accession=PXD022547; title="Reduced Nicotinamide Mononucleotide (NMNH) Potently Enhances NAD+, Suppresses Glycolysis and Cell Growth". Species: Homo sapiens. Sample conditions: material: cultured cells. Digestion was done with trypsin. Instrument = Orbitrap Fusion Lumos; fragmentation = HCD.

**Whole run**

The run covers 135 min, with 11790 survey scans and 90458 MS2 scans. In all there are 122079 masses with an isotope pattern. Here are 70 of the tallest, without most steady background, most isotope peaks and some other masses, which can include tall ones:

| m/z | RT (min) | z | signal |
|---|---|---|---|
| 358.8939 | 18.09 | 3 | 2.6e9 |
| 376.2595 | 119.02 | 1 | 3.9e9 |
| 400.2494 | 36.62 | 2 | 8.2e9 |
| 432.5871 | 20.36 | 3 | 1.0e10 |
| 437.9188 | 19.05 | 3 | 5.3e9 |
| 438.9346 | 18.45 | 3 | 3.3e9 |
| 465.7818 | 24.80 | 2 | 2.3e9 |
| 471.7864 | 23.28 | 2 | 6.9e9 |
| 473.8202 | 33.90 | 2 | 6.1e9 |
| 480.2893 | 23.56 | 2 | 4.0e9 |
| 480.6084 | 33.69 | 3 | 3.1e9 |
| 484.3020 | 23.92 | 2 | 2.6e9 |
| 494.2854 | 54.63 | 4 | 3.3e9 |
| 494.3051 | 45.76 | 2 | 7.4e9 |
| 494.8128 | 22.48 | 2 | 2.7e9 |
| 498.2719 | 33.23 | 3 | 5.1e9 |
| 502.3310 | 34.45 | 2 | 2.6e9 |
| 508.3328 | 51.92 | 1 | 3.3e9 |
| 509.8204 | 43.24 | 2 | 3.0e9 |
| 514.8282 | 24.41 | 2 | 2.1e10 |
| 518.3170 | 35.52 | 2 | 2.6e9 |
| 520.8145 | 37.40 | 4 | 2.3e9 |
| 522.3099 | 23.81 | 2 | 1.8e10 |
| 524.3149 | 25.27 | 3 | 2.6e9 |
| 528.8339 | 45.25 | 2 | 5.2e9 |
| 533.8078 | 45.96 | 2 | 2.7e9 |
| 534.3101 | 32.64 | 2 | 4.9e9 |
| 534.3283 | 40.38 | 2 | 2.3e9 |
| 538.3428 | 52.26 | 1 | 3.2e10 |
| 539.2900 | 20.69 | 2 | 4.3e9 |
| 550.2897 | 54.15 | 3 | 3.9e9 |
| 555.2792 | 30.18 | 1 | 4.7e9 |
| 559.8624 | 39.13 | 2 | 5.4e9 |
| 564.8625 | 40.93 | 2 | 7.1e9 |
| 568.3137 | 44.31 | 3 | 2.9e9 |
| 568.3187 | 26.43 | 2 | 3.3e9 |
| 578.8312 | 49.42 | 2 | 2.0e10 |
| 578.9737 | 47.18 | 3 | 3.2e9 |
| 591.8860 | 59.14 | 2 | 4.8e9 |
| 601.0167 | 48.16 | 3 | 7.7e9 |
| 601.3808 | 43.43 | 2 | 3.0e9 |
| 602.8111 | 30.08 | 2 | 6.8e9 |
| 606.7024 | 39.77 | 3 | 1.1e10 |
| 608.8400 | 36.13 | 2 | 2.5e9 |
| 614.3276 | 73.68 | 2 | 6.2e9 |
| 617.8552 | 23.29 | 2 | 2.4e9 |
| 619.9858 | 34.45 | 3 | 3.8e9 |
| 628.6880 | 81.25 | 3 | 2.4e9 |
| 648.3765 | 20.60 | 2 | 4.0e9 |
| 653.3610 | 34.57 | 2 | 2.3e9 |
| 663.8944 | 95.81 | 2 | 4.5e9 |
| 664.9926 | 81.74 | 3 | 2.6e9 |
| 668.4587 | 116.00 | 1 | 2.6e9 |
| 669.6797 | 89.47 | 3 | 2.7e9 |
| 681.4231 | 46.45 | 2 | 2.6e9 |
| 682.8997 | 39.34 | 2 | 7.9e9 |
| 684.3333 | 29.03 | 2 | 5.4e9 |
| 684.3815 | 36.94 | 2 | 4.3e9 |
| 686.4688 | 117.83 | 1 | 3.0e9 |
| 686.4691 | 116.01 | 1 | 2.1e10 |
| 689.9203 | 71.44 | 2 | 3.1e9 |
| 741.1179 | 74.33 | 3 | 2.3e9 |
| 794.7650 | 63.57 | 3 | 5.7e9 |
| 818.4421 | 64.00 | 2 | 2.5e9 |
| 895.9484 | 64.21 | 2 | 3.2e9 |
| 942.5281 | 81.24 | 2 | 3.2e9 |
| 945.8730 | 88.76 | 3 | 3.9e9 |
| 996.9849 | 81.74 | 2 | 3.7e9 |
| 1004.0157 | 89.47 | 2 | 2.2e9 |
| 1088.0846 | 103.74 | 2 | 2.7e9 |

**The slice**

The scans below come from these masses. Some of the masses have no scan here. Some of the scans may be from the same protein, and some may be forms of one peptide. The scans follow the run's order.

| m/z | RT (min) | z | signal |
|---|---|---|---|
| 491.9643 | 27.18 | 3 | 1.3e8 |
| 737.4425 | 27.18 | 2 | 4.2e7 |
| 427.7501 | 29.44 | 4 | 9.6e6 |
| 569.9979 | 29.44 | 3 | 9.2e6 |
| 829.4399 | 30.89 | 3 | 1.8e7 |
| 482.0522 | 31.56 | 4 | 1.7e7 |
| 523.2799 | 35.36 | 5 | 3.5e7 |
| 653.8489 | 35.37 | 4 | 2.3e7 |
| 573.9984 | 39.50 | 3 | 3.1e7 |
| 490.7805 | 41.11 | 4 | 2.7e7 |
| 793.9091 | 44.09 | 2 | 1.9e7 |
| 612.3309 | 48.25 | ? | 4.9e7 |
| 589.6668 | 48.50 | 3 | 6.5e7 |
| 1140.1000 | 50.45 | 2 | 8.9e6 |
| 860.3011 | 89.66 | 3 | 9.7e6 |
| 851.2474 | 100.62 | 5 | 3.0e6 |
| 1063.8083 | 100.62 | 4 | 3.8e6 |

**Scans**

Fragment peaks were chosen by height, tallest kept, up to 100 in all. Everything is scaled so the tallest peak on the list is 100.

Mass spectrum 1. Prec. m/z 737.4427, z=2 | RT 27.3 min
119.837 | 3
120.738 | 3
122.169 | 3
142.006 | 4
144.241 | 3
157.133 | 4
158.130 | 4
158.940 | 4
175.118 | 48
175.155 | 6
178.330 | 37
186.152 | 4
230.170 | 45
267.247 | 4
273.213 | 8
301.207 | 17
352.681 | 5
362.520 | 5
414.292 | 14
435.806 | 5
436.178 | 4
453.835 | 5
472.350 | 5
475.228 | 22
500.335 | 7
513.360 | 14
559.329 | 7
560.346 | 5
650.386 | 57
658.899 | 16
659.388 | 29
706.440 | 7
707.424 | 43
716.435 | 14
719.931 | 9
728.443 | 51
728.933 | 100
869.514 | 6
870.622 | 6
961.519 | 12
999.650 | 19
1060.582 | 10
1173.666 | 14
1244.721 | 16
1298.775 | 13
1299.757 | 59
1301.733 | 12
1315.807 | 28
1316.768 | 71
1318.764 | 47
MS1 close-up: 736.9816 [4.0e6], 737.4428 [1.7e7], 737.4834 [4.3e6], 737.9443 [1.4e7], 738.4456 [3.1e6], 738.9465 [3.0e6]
Annotated peaks:
175.118 → y1
230.170 → intact tag
273.213 → a1
301.207 → b1
414.292 → b2
435.806 → b4(2+)
475.228 → y4
500.335 → b5(2+)
513.360 → b3
650.386 → b8(2+)
728.443 → parent-H2O(2+)
728.933 → parent-NH3(2+)
870.622 → b4
961.519 → y6
999.650 → b5
1060.582 → y7
1173.666 → y8
1299.757 → b8
Best candidate: [TMT6plex]-ALVK[TMT6plex]EQGDR
ID confidence: 99%
Protein: Coronin-1B (CORO1B, Q9BR76)

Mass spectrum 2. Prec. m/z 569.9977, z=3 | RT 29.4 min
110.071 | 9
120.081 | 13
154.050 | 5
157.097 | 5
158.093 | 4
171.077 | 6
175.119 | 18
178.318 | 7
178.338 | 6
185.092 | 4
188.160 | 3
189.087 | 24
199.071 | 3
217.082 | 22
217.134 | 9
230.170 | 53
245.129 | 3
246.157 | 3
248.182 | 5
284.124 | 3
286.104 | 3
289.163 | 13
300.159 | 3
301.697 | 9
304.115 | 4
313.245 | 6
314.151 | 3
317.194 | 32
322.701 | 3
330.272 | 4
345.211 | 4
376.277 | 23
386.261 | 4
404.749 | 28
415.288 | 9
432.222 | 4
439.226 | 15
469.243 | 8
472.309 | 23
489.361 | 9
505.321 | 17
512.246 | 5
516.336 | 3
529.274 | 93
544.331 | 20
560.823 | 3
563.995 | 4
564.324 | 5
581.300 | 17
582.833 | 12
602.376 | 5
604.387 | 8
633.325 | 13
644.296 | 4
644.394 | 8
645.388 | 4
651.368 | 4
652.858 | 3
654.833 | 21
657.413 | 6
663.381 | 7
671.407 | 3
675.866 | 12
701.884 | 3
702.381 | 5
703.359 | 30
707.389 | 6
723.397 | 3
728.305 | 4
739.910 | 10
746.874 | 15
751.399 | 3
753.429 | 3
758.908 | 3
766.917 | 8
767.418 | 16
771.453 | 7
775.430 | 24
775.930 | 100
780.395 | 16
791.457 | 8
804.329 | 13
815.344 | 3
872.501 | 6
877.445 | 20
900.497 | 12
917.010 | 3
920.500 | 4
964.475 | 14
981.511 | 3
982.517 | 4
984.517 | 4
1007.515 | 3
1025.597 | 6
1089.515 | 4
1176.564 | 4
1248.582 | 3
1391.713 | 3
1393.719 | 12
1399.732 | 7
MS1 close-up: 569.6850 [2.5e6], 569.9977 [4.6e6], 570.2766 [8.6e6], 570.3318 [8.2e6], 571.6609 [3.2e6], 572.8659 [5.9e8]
Annotated peaks:
120.081 → Imm-F
230.170 → intact tag
322.701 → y3-NH3(2+)
376.277 → y1
404.749 → y4(2+)
415.288 → b2
505.321 → y2
516.336 → a3
544.331 → b3
563.995 → parent-H2O(3+)
564.324 → parent-NH3(3+)
582.833 → y7(2+)
644.394 → y3-NH3
657.413 → b4
771.453 → b5
791.457 → y4-NH3
872.501 → a6
900.497 → b6
920.500 → y5-NH3
Best candidate: GK[TMT6plex]ELNEFREK[TMT6plex]
ID confidence: 99%
Protein: Prefoldin subunit 2 (PFDN2, Q9UHV9)

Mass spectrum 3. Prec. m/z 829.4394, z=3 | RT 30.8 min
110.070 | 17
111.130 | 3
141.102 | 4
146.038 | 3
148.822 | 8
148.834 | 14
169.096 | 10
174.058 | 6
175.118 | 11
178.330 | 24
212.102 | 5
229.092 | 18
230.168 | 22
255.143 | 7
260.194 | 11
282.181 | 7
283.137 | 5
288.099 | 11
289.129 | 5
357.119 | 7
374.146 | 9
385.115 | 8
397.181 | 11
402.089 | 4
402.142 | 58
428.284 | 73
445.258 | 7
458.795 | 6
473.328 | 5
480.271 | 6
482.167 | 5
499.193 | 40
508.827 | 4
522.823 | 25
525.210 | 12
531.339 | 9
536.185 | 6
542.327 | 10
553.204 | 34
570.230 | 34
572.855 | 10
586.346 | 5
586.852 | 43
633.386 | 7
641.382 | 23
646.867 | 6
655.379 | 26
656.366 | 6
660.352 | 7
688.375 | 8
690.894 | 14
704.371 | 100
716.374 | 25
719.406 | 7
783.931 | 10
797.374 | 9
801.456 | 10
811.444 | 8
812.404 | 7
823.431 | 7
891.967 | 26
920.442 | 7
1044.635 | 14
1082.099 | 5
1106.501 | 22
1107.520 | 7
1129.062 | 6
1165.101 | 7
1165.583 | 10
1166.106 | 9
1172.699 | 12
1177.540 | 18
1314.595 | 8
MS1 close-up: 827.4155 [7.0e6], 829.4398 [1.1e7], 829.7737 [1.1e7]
Annotated peaks:
110.070 → Imm-H
175.118 → y1
230.168 → intact tag
289.129 → y2-NH3
458.795 → b4(2+)
522.823 → b5(2+)
586.852 → b6(2+)
646.867 → b7-NH3(2+)
655.379 → b7(2+)
690.894 → b8(2+)
704.371 → y6
719.406 → b9(2+)
783.931 → b10(2+)
823.431 → parent-H2O(3+)
891.967 → b12(2+)
920.442 → y8
1044.635 → b5
1106.501 → y10
1172.699 → b6
1177.540 → y11
1314.595 → y12
Best candidate: [TMT6plex]-EK[TMT6plex]TVQQHAGETDPVTTMR
ID confidence: 99%
Protein: Hydroxyacylglutathione hydrolase, mitochondrial (HAGH, Q16775)

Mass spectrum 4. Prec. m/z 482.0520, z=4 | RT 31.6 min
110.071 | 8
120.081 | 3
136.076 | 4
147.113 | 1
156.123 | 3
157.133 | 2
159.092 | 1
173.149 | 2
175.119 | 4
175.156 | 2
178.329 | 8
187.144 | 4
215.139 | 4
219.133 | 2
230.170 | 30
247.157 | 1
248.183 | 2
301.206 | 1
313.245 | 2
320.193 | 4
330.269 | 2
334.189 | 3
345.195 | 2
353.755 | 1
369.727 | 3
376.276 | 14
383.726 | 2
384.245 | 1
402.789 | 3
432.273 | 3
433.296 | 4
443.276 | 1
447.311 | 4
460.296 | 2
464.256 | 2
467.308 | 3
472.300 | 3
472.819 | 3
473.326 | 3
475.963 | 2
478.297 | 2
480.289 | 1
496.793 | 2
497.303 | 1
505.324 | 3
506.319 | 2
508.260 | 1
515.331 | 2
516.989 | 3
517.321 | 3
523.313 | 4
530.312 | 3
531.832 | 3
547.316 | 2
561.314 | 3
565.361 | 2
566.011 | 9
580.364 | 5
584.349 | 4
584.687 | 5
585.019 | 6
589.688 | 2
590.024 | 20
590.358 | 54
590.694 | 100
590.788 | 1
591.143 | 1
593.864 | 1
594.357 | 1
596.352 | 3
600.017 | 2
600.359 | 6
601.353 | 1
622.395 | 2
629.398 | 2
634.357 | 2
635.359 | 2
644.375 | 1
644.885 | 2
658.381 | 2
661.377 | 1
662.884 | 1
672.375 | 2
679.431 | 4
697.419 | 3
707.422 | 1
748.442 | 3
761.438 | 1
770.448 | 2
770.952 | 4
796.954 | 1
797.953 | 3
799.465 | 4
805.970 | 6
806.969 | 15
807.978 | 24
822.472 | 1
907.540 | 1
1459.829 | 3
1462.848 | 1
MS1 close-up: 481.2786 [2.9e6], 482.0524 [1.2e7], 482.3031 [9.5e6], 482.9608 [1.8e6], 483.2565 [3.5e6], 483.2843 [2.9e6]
Annotated peaks:
120.081 → Imm-F
230.170 → intact tag
376.276 → y1
402.789 → y3(2+)
432.273 → b3(2+)
447.311 → y2
467.308 → y4(2+)
496.793 → b4(2+)
516.989 → y7(3+)
517.321 → y7(3+) 13C
523.313 → y5-NH3(2+)
531.832 → y5(2+)
561.314 → b5(2+)
596.352 → y6(2+)
Best candidate: [TMT6plex]-FK[TMT6plex]EEEK[TMT6plex]AK[TMT6plex]
ID confidence: 90%
Protein: DnaJ homolog subfamily C member 2 (DNAJC2, Q99543)

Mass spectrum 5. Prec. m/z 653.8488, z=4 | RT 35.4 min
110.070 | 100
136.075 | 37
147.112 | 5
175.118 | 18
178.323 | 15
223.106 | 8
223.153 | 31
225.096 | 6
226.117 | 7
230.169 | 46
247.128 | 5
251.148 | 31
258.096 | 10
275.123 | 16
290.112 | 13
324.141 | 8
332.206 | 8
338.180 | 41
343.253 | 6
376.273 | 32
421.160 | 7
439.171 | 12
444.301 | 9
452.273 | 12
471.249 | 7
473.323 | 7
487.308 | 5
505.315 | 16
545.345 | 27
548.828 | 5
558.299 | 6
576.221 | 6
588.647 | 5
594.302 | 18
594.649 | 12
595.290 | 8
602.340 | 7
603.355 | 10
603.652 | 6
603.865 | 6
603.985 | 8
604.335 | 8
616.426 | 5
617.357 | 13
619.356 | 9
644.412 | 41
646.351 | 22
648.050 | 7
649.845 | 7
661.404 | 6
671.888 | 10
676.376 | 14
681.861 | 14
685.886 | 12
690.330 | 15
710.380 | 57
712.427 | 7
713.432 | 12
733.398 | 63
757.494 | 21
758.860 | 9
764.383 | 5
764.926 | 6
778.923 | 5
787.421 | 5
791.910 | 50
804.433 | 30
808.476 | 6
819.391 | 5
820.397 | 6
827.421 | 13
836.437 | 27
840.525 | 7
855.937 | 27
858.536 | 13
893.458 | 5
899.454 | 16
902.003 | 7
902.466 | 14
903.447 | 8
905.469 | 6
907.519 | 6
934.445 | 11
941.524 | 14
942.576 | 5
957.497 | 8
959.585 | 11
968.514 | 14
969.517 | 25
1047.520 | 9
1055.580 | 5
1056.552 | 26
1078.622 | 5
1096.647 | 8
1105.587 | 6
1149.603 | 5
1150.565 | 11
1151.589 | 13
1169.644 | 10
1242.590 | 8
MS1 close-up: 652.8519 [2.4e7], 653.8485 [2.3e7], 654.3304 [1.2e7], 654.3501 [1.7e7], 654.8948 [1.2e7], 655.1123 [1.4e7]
Annotated peaks:
110.070 → Imm-H
230.169 → intact tag
343.253 → b1
376.273 → y1
439.171 → int HWD
444.301 → b2
471.249 → y7(2+)
487.308 → y2-H2O
505.315 → y2
545.345 → b3
548.828 → b8(2+)
603.652 → b13(3+)
603.985 → b13(3+) 13C
617.357 → b9(2+)
619.356 → y3
644.412 → b4
676.376 → y4
685.886 → b10(2+)
690.330 → y10(2+)
733.398 → y5
757.494 → b5
758.860 → y11(2+)
778.923 → b11(2+)
804.433 → y6
836.437 → b12(2+)
840.525 → b6-H2O
858.536 → b6
959.585 → b7
1096.647 → b8
1242.590 → y9
Best candidate: [TMT6plex]-LTTVLTTHHHWDHAGGNEK[TMT6plex]
ID confidence: 99%
Protein: Hydroxyacylglutathione hydrolase, mitochondrial (HAGH, Q16775)

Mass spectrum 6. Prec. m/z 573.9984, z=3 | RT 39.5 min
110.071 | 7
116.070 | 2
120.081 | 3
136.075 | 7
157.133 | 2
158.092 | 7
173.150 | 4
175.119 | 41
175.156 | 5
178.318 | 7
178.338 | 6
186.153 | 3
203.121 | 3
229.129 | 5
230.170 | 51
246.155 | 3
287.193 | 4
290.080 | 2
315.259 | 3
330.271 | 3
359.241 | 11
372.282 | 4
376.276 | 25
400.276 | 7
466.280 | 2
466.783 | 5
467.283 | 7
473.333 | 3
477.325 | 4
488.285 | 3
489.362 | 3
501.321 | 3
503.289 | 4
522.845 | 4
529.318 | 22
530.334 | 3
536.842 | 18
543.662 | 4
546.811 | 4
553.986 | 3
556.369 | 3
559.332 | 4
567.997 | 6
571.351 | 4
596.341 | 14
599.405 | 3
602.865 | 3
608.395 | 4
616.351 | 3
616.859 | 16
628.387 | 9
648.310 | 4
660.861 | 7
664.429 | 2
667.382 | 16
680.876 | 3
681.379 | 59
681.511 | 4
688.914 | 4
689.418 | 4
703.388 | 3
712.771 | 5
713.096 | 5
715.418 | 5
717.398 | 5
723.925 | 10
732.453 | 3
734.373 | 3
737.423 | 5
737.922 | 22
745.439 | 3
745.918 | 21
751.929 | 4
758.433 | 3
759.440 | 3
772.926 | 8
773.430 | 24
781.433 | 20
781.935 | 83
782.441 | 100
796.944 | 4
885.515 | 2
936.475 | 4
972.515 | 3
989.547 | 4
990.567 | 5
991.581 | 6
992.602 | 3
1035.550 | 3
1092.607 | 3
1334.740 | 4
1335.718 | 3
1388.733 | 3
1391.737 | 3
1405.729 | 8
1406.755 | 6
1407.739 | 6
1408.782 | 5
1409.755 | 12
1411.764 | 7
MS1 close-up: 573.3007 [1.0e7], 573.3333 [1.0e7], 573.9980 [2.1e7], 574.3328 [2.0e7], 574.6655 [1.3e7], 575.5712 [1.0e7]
Annotated peaks:
158.092 → y1-NH3
175.119 → y1
229.129 → y2-NH3
230.170 → intact tag
246.155 → y2
287.193 → b1
359.241 → y3
372.282 → a2
400.276 → b2
488.285 → y4
501.321 → a3
503.289 → y6(2+)
529.318 → b3
536.842 → b6(2+)
546.811 → y7(2+)
567.997 → parent-H2O(3+)
596.341 → y8(2+)
616.859 → b7(2+)
628.387 → b4
648.310 → y5
660.861 → y9(2+)
681.379 → b8(2+)
715.418 → b5
717.398 → y10(2+)
734.373 → int SK[TMT6plex]C[Carbamidomethyl]E
737.922 → b9(2+)
773.430 → b10(2+)
1092.607 → y7
Best candidate: [TMT6plex]-GLEVSK[TMT6plex]C[Carbamidomethyl]EIAR
ID confidence: 99%
Protein: Coronin-1B (CORO1B, Q9BR76)

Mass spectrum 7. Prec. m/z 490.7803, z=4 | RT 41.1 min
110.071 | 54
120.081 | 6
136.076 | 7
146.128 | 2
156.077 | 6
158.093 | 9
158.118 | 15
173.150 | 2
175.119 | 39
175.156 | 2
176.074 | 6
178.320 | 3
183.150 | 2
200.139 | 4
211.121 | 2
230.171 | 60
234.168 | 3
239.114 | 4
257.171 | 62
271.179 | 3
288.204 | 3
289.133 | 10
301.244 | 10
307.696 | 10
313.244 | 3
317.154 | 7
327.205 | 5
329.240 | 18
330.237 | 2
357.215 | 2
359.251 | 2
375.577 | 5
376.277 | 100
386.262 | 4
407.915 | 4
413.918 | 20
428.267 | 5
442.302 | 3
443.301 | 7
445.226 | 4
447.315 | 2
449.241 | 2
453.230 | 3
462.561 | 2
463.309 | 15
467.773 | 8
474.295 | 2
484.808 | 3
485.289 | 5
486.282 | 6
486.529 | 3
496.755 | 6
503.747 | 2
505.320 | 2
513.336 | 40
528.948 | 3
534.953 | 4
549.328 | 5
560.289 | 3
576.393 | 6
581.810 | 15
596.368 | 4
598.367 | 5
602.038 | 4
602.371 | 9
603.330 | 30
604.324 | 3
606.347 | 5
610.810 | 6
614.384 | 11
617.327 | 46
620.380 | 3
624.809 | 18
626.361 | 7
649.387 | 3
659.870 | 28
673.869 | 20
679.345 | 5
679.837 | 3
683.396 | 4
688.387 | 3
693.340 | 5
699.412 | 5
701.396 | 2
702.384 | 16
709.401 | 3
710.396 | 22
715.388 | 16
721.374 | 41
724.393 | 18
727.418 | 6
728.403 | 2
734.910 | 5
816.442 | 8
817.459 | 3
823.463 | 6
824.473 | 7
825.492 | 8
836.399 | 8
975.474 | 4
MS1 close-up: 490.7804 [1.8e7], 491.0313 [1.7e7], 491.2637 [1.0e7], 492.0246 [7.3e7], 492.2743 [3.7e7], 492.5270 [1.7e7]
Annotated peaks:
110.071 → Imm-H
136.076 → Imm-Y
211.121 → int TH-CO
230.171 → intact tag
239.114 → int TH
257.171 → y2(2+)
301.244 → a1
307.696 → y3(2+)
329.240 → b1
359.251 → y1-NH3
375.577 → y8(3+)
376.277 → y1
413.918 → y9(3+)
428.267 → y6(2+)
474.295 → b2-H2O
484.808 → y7(2+)
486.282 → parent-H2O(4+)
486.529 → parent-NH3(4+)
496.755 → b7(2+)
513.336 → y2
528.948 → b13(3+)
549.328 → b3
581.810 → b9(2+)
596.368 → y3-H2O
606.347 → b4
614.384 → y3
617.327 → b10(2+)
620.380 → y9(2+)
673.869 → b11(2+)
715.388 → b12-H2O(2+)
721.374 → b5
724.393 → b12(2+)
734.910 → y12(2+)
816.442 → y13(2+)
836.399 → b6
975.474 → b7-NH3
Best candidate: [TMT6plex]-VYGGDDRIGALTHK[TMT6plex]
ID confidence: 99%
Protein: Hydroxyacylglutathione hydrolase, mitochondrial (HAGH, Q16775)

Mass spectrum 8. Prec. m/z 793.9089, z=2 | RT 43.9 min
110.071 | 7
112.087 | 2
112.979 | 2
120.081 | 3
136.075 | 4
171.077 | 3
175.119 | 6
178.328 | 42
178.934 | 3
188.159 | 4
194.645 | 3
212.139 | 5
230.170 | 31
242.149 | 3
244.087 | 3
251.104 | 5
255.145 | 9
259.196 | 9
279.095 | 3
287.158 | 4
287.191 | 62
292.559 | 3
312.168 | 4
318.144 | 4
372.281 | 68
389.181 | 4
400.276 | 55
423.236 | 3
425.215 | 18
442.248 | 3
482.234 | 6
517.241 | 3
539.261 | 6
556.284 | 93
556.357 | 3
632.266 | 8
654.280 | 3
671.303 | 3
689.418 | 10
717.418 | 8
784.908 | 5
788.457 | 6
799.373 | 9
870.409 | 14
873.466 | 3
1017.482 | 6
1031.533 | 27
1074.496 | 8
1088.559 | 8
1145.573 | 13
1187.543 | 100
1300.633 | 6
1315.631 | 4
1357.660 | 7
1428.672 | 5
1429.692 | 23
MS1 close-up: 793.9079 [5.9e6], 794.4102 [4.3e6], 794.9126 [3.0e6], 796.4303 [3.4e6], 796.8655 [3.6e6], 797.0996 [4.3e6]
Annotated peaks:
112.087 → Imm-R-NH3
120.081 → Imm-F
171.077 → int P[Oxidation]G
175.119 → y1
230.170 → intact tag
255.145 → y2-NH3
259.196 → a1
287.191 → b1
312.168 → y3-NH3
318.144 → int P[Oxidation]GF
372.281 → a2
389.181 → int P[Oxidation]GFA
400.276 → b2
425.215 → y4-NH3
442.248 → y4
482.234 → y5-NH3
517.241 → int P[Oxidation]GFAGA
539.261 → y6-NH3
556.284 → y6
654.280 → y7-NH3
671.303 → y7
689.418 → a5
717.418 → b5
784.908 → parent-H2O(2+)
788.457 → b6
799.373 → y9
870.409 → y10
1017.482 → y11
1031.533 → b9
1074.496 → y12
1088.559 → b10
1145.573 → b11
1187.543 → y13
1300.633 → y14
1315.631 → b13
Best candidate: [TMT6plex]-GIP[Oxidation]GFAGADGGP[Oxidation]GPR
ID confidence: 75%
Protein: Collagen alpha-2(IV) chain (COL4A2, P08572), if the peptide is right

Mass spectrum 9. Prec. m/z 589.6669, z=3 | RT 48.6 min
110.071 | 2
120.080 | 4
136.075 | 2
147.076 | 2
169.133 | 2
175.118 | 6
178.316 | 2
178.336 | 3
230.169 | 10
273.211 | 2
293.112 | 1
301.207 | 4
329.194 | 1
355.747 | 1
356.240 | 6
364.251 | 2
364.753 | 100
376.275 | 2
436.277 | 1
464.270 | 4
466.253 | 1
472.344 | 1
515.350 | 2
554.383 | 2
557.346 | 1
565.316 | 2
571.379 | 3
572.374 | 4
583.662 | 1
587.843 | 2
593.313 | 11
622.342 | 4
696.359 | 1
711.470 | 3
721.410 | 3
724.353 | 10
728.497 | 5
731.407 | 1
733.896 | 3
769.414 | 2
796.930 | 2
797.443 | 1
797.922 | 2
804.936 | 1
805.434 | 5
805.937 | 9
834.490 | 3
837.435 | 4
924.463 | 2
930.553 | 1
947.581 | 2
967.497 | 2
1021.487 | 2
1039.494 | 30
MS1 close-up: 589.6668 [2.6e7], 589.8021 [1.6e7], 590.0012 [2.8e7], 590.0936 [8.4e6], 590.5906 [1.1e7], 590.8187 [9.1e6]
Annotated peaks:
136.075 → Imm-Y
175.118 → y1
230.169 → intact tag
273.211 → a1
293.112 → int YE
301.207 → b1
356.240 → y4-NH3(2+)
364.753 → y4(2+)
436.277 → a2
464.270 → b2
515.350 → y2-NH3
554.383 → int PVK[TMT6plex]
565.316 → a3
583.662 → parent-H2O(3+)
587.843 → y8(2+)
593.313 → b3
696.359 → a4
711.470 → y4-NH3
724.353 → b4
728.497 → y4
733.896 → y10(2+)
837.435 → b5
924.463 → b6
930.553 → y6
1021.487 → b7-H2O
1039.494 → b7
Best candidate: [TMT6plex]-AYEMLSDPVK[TMT6plex]R
ID confidence: 99%
Protein: DnaJ homolog subfamily C member 2 (DNAJC2, Q99543)

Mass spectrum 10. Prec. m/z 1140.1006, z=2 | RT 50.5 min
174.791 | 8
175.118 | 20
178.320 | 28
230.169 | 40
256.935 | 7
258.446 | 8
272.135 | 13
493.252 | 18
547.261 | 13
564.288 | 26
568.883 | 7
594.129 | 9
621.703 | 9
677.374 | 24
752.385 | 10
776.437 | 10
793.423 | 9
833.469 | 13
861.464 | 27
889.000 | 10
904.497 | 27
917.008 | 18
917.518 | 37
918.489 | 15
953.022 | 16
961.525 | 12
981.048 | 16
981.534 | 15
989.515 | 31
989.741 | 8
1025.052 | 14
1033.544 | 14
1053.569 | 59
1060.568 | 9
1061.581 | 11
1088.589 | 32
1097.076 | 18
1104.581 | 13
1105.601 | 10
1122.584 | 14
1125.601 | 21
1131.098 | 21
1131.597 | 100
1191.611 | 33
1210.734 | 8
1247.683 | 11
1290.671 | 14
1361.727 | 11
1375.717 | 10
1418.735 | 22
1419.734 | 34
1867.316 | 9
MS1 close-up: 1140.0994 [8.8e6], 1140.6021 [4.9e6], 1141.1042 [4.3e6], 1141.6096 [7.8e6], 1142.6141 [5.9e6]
Annotated peaks:
175.118 → y1
230.169 → intact tag
272.135 → y2-NH3
493.252 → y4
547.261 → y5-NH3
564.288 → y5
677.374 → y6
752.385 → b15(2+)
776.437 → y7
833.469 → a8
861.464 → b8
904.497 → y8
917.008 → y16(2+)
918.489 → b9
961.525 → a10
981.048 → y18(2+)
989.515 → b10
1033.544 → y9
1088.589 → b11
1104.581 → y10
1131.098 → parent-H2O(2+)
1131.597 → parent-NH3(2+)
1191.611 → y11
1290.671 → y12
1361.727 → y13
1375.717 → b14
1418.735 → y14
1419.734 → y14 13C
Best candidate: SSGSGAGK[TMT6plex]GAVSAEQVIAGFNR
ID confidence: 99%
Protein: Prefoldin subunit 2 (PFDN2, Q9UHV9)

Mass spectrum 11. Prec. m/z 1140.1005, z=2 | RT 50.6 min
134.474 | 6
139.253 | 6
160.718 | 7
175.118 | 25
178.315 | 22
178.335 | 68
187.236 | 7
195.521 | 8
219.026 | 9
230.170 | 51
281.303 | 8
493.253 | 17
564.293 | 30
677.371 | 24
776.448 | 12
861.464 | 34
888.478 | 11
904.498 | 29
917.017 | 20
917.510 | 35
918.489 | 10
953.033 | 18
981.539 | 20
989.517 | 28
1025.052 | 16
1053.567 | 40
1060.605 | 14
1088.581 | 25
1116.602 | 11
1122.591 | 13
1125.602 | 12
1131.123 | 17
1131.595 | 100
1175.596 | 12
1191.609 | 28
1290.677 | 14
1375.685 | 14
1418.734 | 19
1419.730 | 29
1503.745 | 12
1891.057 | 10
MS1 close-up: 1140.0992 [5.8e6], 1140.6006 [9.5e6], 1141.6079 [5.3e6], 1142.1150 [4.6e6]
The same precursor as scan 10 and at about the same time. Recurring here: scan 10's y5, y6, y7, y8, y11, y12, y14 and y16(2+).
Annotated peaks:
175.118 → y1
230.170 → intact tag
493.253 → y4
564.293 → y5
677.371 → y6
776.448 → y7
861.464 → b8
904.498 → y8
917.017 → y16(2+)
918.489 → b9
989.517 → b10
1088.581 → b11
1131.595 → parent-NH3(2+)
1191.609 → y11
1290.677 → y12
1375.685 → b14
1418.734 → y14
1419.730 → y14 13C
1503.745 → b15
Best candidate: SSGSGAGK[TMT6plex]GAVSAEQVIAGFNR
ID confidence: 99%
Protein: Prefoldin subunit 2 (PFDN2, Q9UHV9)

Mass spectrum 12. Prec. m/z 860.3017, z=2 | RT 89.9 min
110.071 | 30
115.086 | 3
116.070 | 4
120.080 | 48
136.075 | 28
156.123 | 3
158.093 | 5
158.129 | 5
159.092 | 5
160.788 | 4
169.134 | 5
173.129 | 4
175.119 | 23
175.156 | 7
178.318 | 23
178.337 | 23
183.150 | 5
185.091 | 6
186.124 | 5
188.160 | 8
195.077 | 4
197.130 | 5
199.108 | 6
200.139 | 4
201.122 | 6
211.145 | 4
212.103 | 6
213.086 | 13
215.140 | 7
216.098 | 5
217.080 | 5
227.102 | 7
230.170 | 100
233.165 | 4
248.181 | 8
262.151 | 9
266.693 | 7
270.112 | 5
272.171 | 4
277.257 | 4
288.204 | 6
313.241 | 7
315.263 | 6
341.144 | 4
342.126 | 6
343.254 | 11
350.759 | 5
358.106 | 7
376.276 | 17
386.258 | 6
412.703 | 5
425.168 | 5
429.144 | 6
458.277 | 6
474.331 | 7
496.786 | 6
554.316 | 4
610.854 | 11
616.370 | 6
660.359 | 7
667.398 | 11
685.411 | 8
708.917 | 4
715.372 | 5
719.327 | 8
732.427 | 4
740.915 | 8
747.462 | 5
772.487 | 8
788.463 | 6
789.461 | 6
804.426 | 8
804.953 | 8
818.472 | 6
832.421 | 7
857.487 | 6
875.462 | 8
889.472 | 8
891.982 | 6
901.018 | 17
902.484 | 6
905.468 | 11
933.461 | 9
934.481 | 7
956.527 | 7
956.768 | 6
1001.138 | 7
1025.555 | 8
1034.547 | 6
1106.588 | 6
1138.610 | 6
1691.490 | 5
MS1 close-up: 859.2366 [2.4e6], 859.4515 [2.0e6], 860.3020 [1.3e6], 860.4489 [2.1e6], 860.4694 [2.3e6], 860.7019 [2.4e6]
Annotated peaks: no ion series assigned
Best candidate: unassigned

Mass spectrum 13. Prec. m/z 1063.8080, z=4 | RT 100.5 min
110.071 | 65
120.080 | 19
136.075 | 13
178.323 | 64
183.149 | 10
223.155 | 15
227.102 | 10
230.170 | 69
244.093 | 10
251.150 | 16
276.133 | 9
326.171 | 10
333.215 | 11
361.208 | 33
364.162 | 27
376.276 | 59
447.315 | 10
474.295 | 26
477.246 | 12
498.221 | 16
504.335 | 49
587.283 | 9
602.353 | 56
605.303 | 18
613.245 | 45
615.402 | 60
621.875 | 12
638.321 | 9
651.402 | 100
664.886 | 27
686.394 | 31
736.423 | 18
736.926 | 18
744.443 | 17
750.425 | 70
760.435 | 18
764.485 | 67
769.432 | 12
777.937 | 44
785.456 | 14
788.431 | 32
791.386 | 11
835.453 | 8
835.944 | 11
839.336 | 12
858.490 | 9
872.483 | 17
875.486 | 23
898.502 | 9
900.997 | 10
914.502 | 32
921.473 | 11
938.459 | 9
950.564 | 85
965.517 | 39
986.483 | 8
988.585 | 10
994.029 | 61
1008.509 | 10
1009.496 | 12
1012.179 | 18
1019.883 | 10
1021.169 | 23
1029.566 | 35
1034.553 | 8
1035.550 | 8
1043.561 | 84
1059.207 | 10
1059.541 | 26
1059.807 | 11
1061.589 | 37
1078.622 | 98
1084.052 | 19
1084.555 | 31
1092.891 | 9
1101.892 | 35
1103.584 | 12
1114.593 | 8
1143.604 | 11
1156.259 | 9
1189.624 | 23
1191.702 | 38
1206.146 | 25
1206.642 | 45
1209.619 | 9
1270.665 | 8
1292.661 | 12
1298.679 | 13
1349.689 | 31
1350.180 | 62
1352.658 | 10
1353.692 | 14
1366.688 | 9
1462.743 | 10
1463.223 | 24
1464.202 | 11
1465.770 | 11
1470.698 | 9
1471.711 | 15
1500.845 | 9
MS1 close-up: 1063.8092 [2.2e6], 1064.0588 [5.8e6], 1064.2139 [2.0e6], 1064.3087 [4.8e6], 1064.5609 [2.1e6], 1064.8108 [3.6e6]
Annotated peaks:
110.071 → Imm-H
120.080 → Imm-F
223.155 → int HI-CO
227.102 → int PE
230.170 → intact tag
244.093 → int GEG
251.150 → int HI
276.133 → int FQ
326.171 → int PLD
333.215 → a1
361.208 → b1
364.162 → int PEH
376.276 → y1
474.295 → b2
477.246 → int PEHI
498.221 → int PLDGD
504.335 → y2
587.283 → int PFGEGV
602.353 → b3
605.303 → int PEHIQ
613.245 → int PLDGDD
621.875 → b6(2+)
651.402 → y3
664.886 → y8(2+)
686.394 → b7(2+)
750.425 → b8(2+)
760.435 → a4
764.485 → y4
777.937 → y10(2+)
788.431 → b4
791.386 → int PEHIQW
835.453 → y11(2+)
872.483 → b10(2+)
900.997 → b11(2+)
921.473 → y13(2+)
950.564 → y5
965.517 → b12(2+)
994.029 → b13(2+)
1021.169 → b23(3+)
1034.553 → b14-H2O(2+)
1043.561 → b14(2+)
1059.541 → parent-NH3(4+)
1061.589 → y6-NH3
1078.622 → y6
1084.052 → y16(2+)
1084.555 → y16(2+) 13C
1191.702 → y7
1206.146 → b17(2+)
1206.642 → b17(2+) 13C
1349.689 → b20(2+)
1350.180 → b20(2+) 13C
1462.743 → b22(2+)
Best candidate: [TMT6plex]-MLQWPK[TMT6plex]EQPFGEGVPLDGDDPEHIQWIFQK[TMT6plex]
ID confidence: 99%
Protein: NEDD8-activating enzyme E1 catalytic subunit (UBA3, Q8TBC4)

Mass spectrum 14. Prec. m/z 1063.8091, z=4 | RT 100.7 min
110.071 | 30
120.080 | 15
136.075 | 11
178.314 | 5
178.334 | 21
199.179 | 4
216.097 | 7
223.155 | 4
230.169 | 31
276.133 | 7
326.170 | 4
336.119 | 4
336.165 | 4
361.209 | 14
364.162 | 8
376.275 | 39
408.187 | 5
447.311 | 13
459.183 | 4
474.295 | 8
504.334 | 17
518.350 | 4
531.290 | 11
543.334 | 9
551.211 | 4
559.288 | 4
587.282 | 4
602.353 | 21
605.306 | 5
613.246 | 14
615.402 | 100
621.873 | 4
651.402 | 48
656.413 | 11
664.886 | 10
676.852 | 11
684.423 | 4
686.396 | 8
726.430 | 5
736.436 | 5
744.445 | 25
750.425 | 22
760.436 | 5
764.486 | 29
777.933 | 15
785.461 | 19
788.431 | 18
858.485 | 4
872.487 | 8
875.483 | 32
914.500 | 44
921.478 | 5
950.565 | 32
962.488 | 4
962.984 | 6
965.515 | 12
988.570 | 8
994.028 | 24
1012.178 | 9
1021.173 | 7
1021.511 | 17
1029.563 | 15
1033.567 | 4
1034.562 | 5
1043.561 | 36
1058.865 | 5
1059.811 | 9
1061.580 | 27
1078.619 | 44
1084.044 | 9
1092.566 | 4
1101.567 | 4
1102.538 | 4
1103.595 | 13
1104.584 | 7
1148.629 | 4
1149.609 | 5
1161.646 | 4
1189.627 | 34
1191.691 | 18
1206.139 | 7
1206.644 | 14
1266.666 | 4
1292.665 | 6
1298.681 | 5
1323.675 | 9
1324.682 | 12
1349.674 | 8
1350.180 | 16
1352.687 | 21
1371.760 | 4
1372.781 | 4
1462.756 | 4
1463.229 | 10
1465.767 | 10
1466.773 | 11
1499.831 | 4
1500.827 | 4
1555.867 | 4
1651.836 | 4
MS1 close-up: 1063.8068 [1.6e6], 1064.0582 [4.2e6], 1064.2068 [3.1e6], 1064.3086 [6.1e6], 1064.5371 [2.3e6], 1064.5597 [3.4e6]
The same precursor as scan 13 and at about the same time. Recurring here: that scan's y3, y4, y5, y6, y8(2+), y10(2+), y13(2+) and y16(2+).
Annotated peaks:
110.071 → Imm-H
120.080 → Imm-F
230.169 → intact tag
276.133 → int FQ
326.170 → int PLD
361.209 → b1
364.162 → int PEH
376.275 → y1
474.295 → b2
504.334 → y2
587.282 → int PFGEGV
602.353 → b3
605.306 → int PEHIQ
613.246 → int PLDGDD
621.873 → b6(2+)
651.402 → y3
664.886 → y8(2+)
686.396 → b7(2+)
750.425 → b8(2+)
760.436 → a4
764.486 → y4
777.933 → y10(2+)
788.431 → b4
872.487 → b10(2+)
921.478 → y13(2+)
950.565 → y5
965.515 → b12(2+)
994.028 → b13(2+)
1021.173 → b23(3+)
1021.511 → b23(3+) 13C
1034.562 → b14-H2O(2+)
1043.561 → b14(2+)
1058.865 → b24(3+)
1078.619 → y6
1084.044 → y16(2+)
1148.629 → b16(2+)
1206.139 → b17(2+)
1206.644 → b17(2+) 13C
1349.674 → b20(2+)
1350.180 → b20(2+) 13C
1499.831 → b8
1500.827 → b8 13C
1651.836 → b25(2+)
Best candidate: [TMT6plex]-MLQWPK[TMT6plex]EQPFGEGVPLDGDDPEHIQWIFQK[TMT6plex]
ID confidence: 99%
Protein: NEDD8-activating enzyme E1 catalytic subunit (UBA3, Q8TBC4)

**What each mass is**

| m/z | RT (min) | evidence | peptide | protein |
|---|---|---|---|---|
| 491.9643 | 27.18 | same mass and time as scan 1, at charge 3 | [TMT6plex]-ALVK[TMT6plex]EQGDR | CORO1B |
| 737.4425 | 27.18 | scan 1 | [TMT6plex]-ALVK[TMT6plex]EQGDR | CORO1B |
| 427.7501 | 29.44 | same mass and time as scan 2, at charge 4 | GK[TMT6plex]ELNEFREK[TMT6plex] | PFDN2 |
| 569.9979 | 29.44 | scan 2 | GK[TMT6plex]ELNEFREK[TMT6plex] | PFDN2 |
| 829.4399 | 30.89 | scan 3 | [TMT6plex]-EK[TMT6plex]TVQQHAGETDPVTTMR | HAGH |
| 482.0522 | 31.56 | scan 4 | [TMT6plex]-FK[TMT6plex]EEEK[TMT6plex]AK[TMT6plex] | DNAJC2 |
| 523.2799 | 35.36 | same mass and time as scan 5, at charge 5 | [TMT6plex]-LTTVLTTHHHWDHAGGNEK[TMT6plex] | HAGH |
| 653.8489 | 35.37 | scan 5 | [TMT6plex]-LTTVLTTHHHWDHAGGNEK[TMT6plex] | HAGH |
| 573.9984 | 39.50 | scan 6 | [TMT6plex]-GLEVSK[TMT6plex]C[Carbamidomethyl]EIAR | CORO1B |
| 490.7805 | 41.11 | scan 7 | [TMT6plex]-VYGGDDRIGALTHK[TMT6plex] | HAGH |
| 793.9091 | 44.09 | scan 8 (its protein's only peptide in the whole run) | [TMT6plex]-GIP[Oxidation]GFAGADGGP[Oxidation]GPR (uncertain) | COL4A2, if the peptide is right (rests on one peptide) |
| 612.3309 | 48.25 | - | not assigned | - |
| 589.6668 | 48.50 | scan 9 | [TMT6plex]-AYEMLSDPVK[TMT6plex]R | DNAJC2 |
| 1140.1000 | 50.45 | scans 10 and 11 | SSGSGAGK[TMT6plex]GAVSAEQVIAGFNR | PFDN2 |
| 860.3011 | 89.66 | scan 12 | not assigned | - |
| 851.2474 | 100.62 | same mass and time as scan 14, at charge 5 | [TMT6plex]-MLQWPK[TMT6plex]EQPFGEGVPLDGDDPEHIQWIFQK[TMT6plex] | UBA3 |
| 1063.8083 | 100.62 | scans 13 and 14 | [TMT6plex]-MLQWPK[TMT6plex]EQPFGEGVPLDGDDPEHIQWIFQK[TMT6plex] | UBA3 |

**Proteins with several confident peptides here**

- Scans 1 and 6: 2 peptides of Coronin-1B (CORO1B, Q9BR76). These scans cover residues 326-336 and 465-473 of its 489 residues.
- Scans 2, 10 and 11: 2 peptides of Prefoldin subunit 2 (PFDN2, Q9UHV9). These scans cover residues 11-32 and 112-121 of its 154 residues.
- Scans 3, 5 and 7: 3 peptides of Hydroxyacylglutathione hydrolase, mitochondrial (HAGH, Q16775). These scans cover residues 95-113, 123-136 and 277-294 of its 308 residues.
- Scans 4 and 9: 2 peptides of DnaJ homolog subfamily C member 2 (DNAJC2, Q99543). These scans cover residues 144-154 and 283-290 of its 621 residues.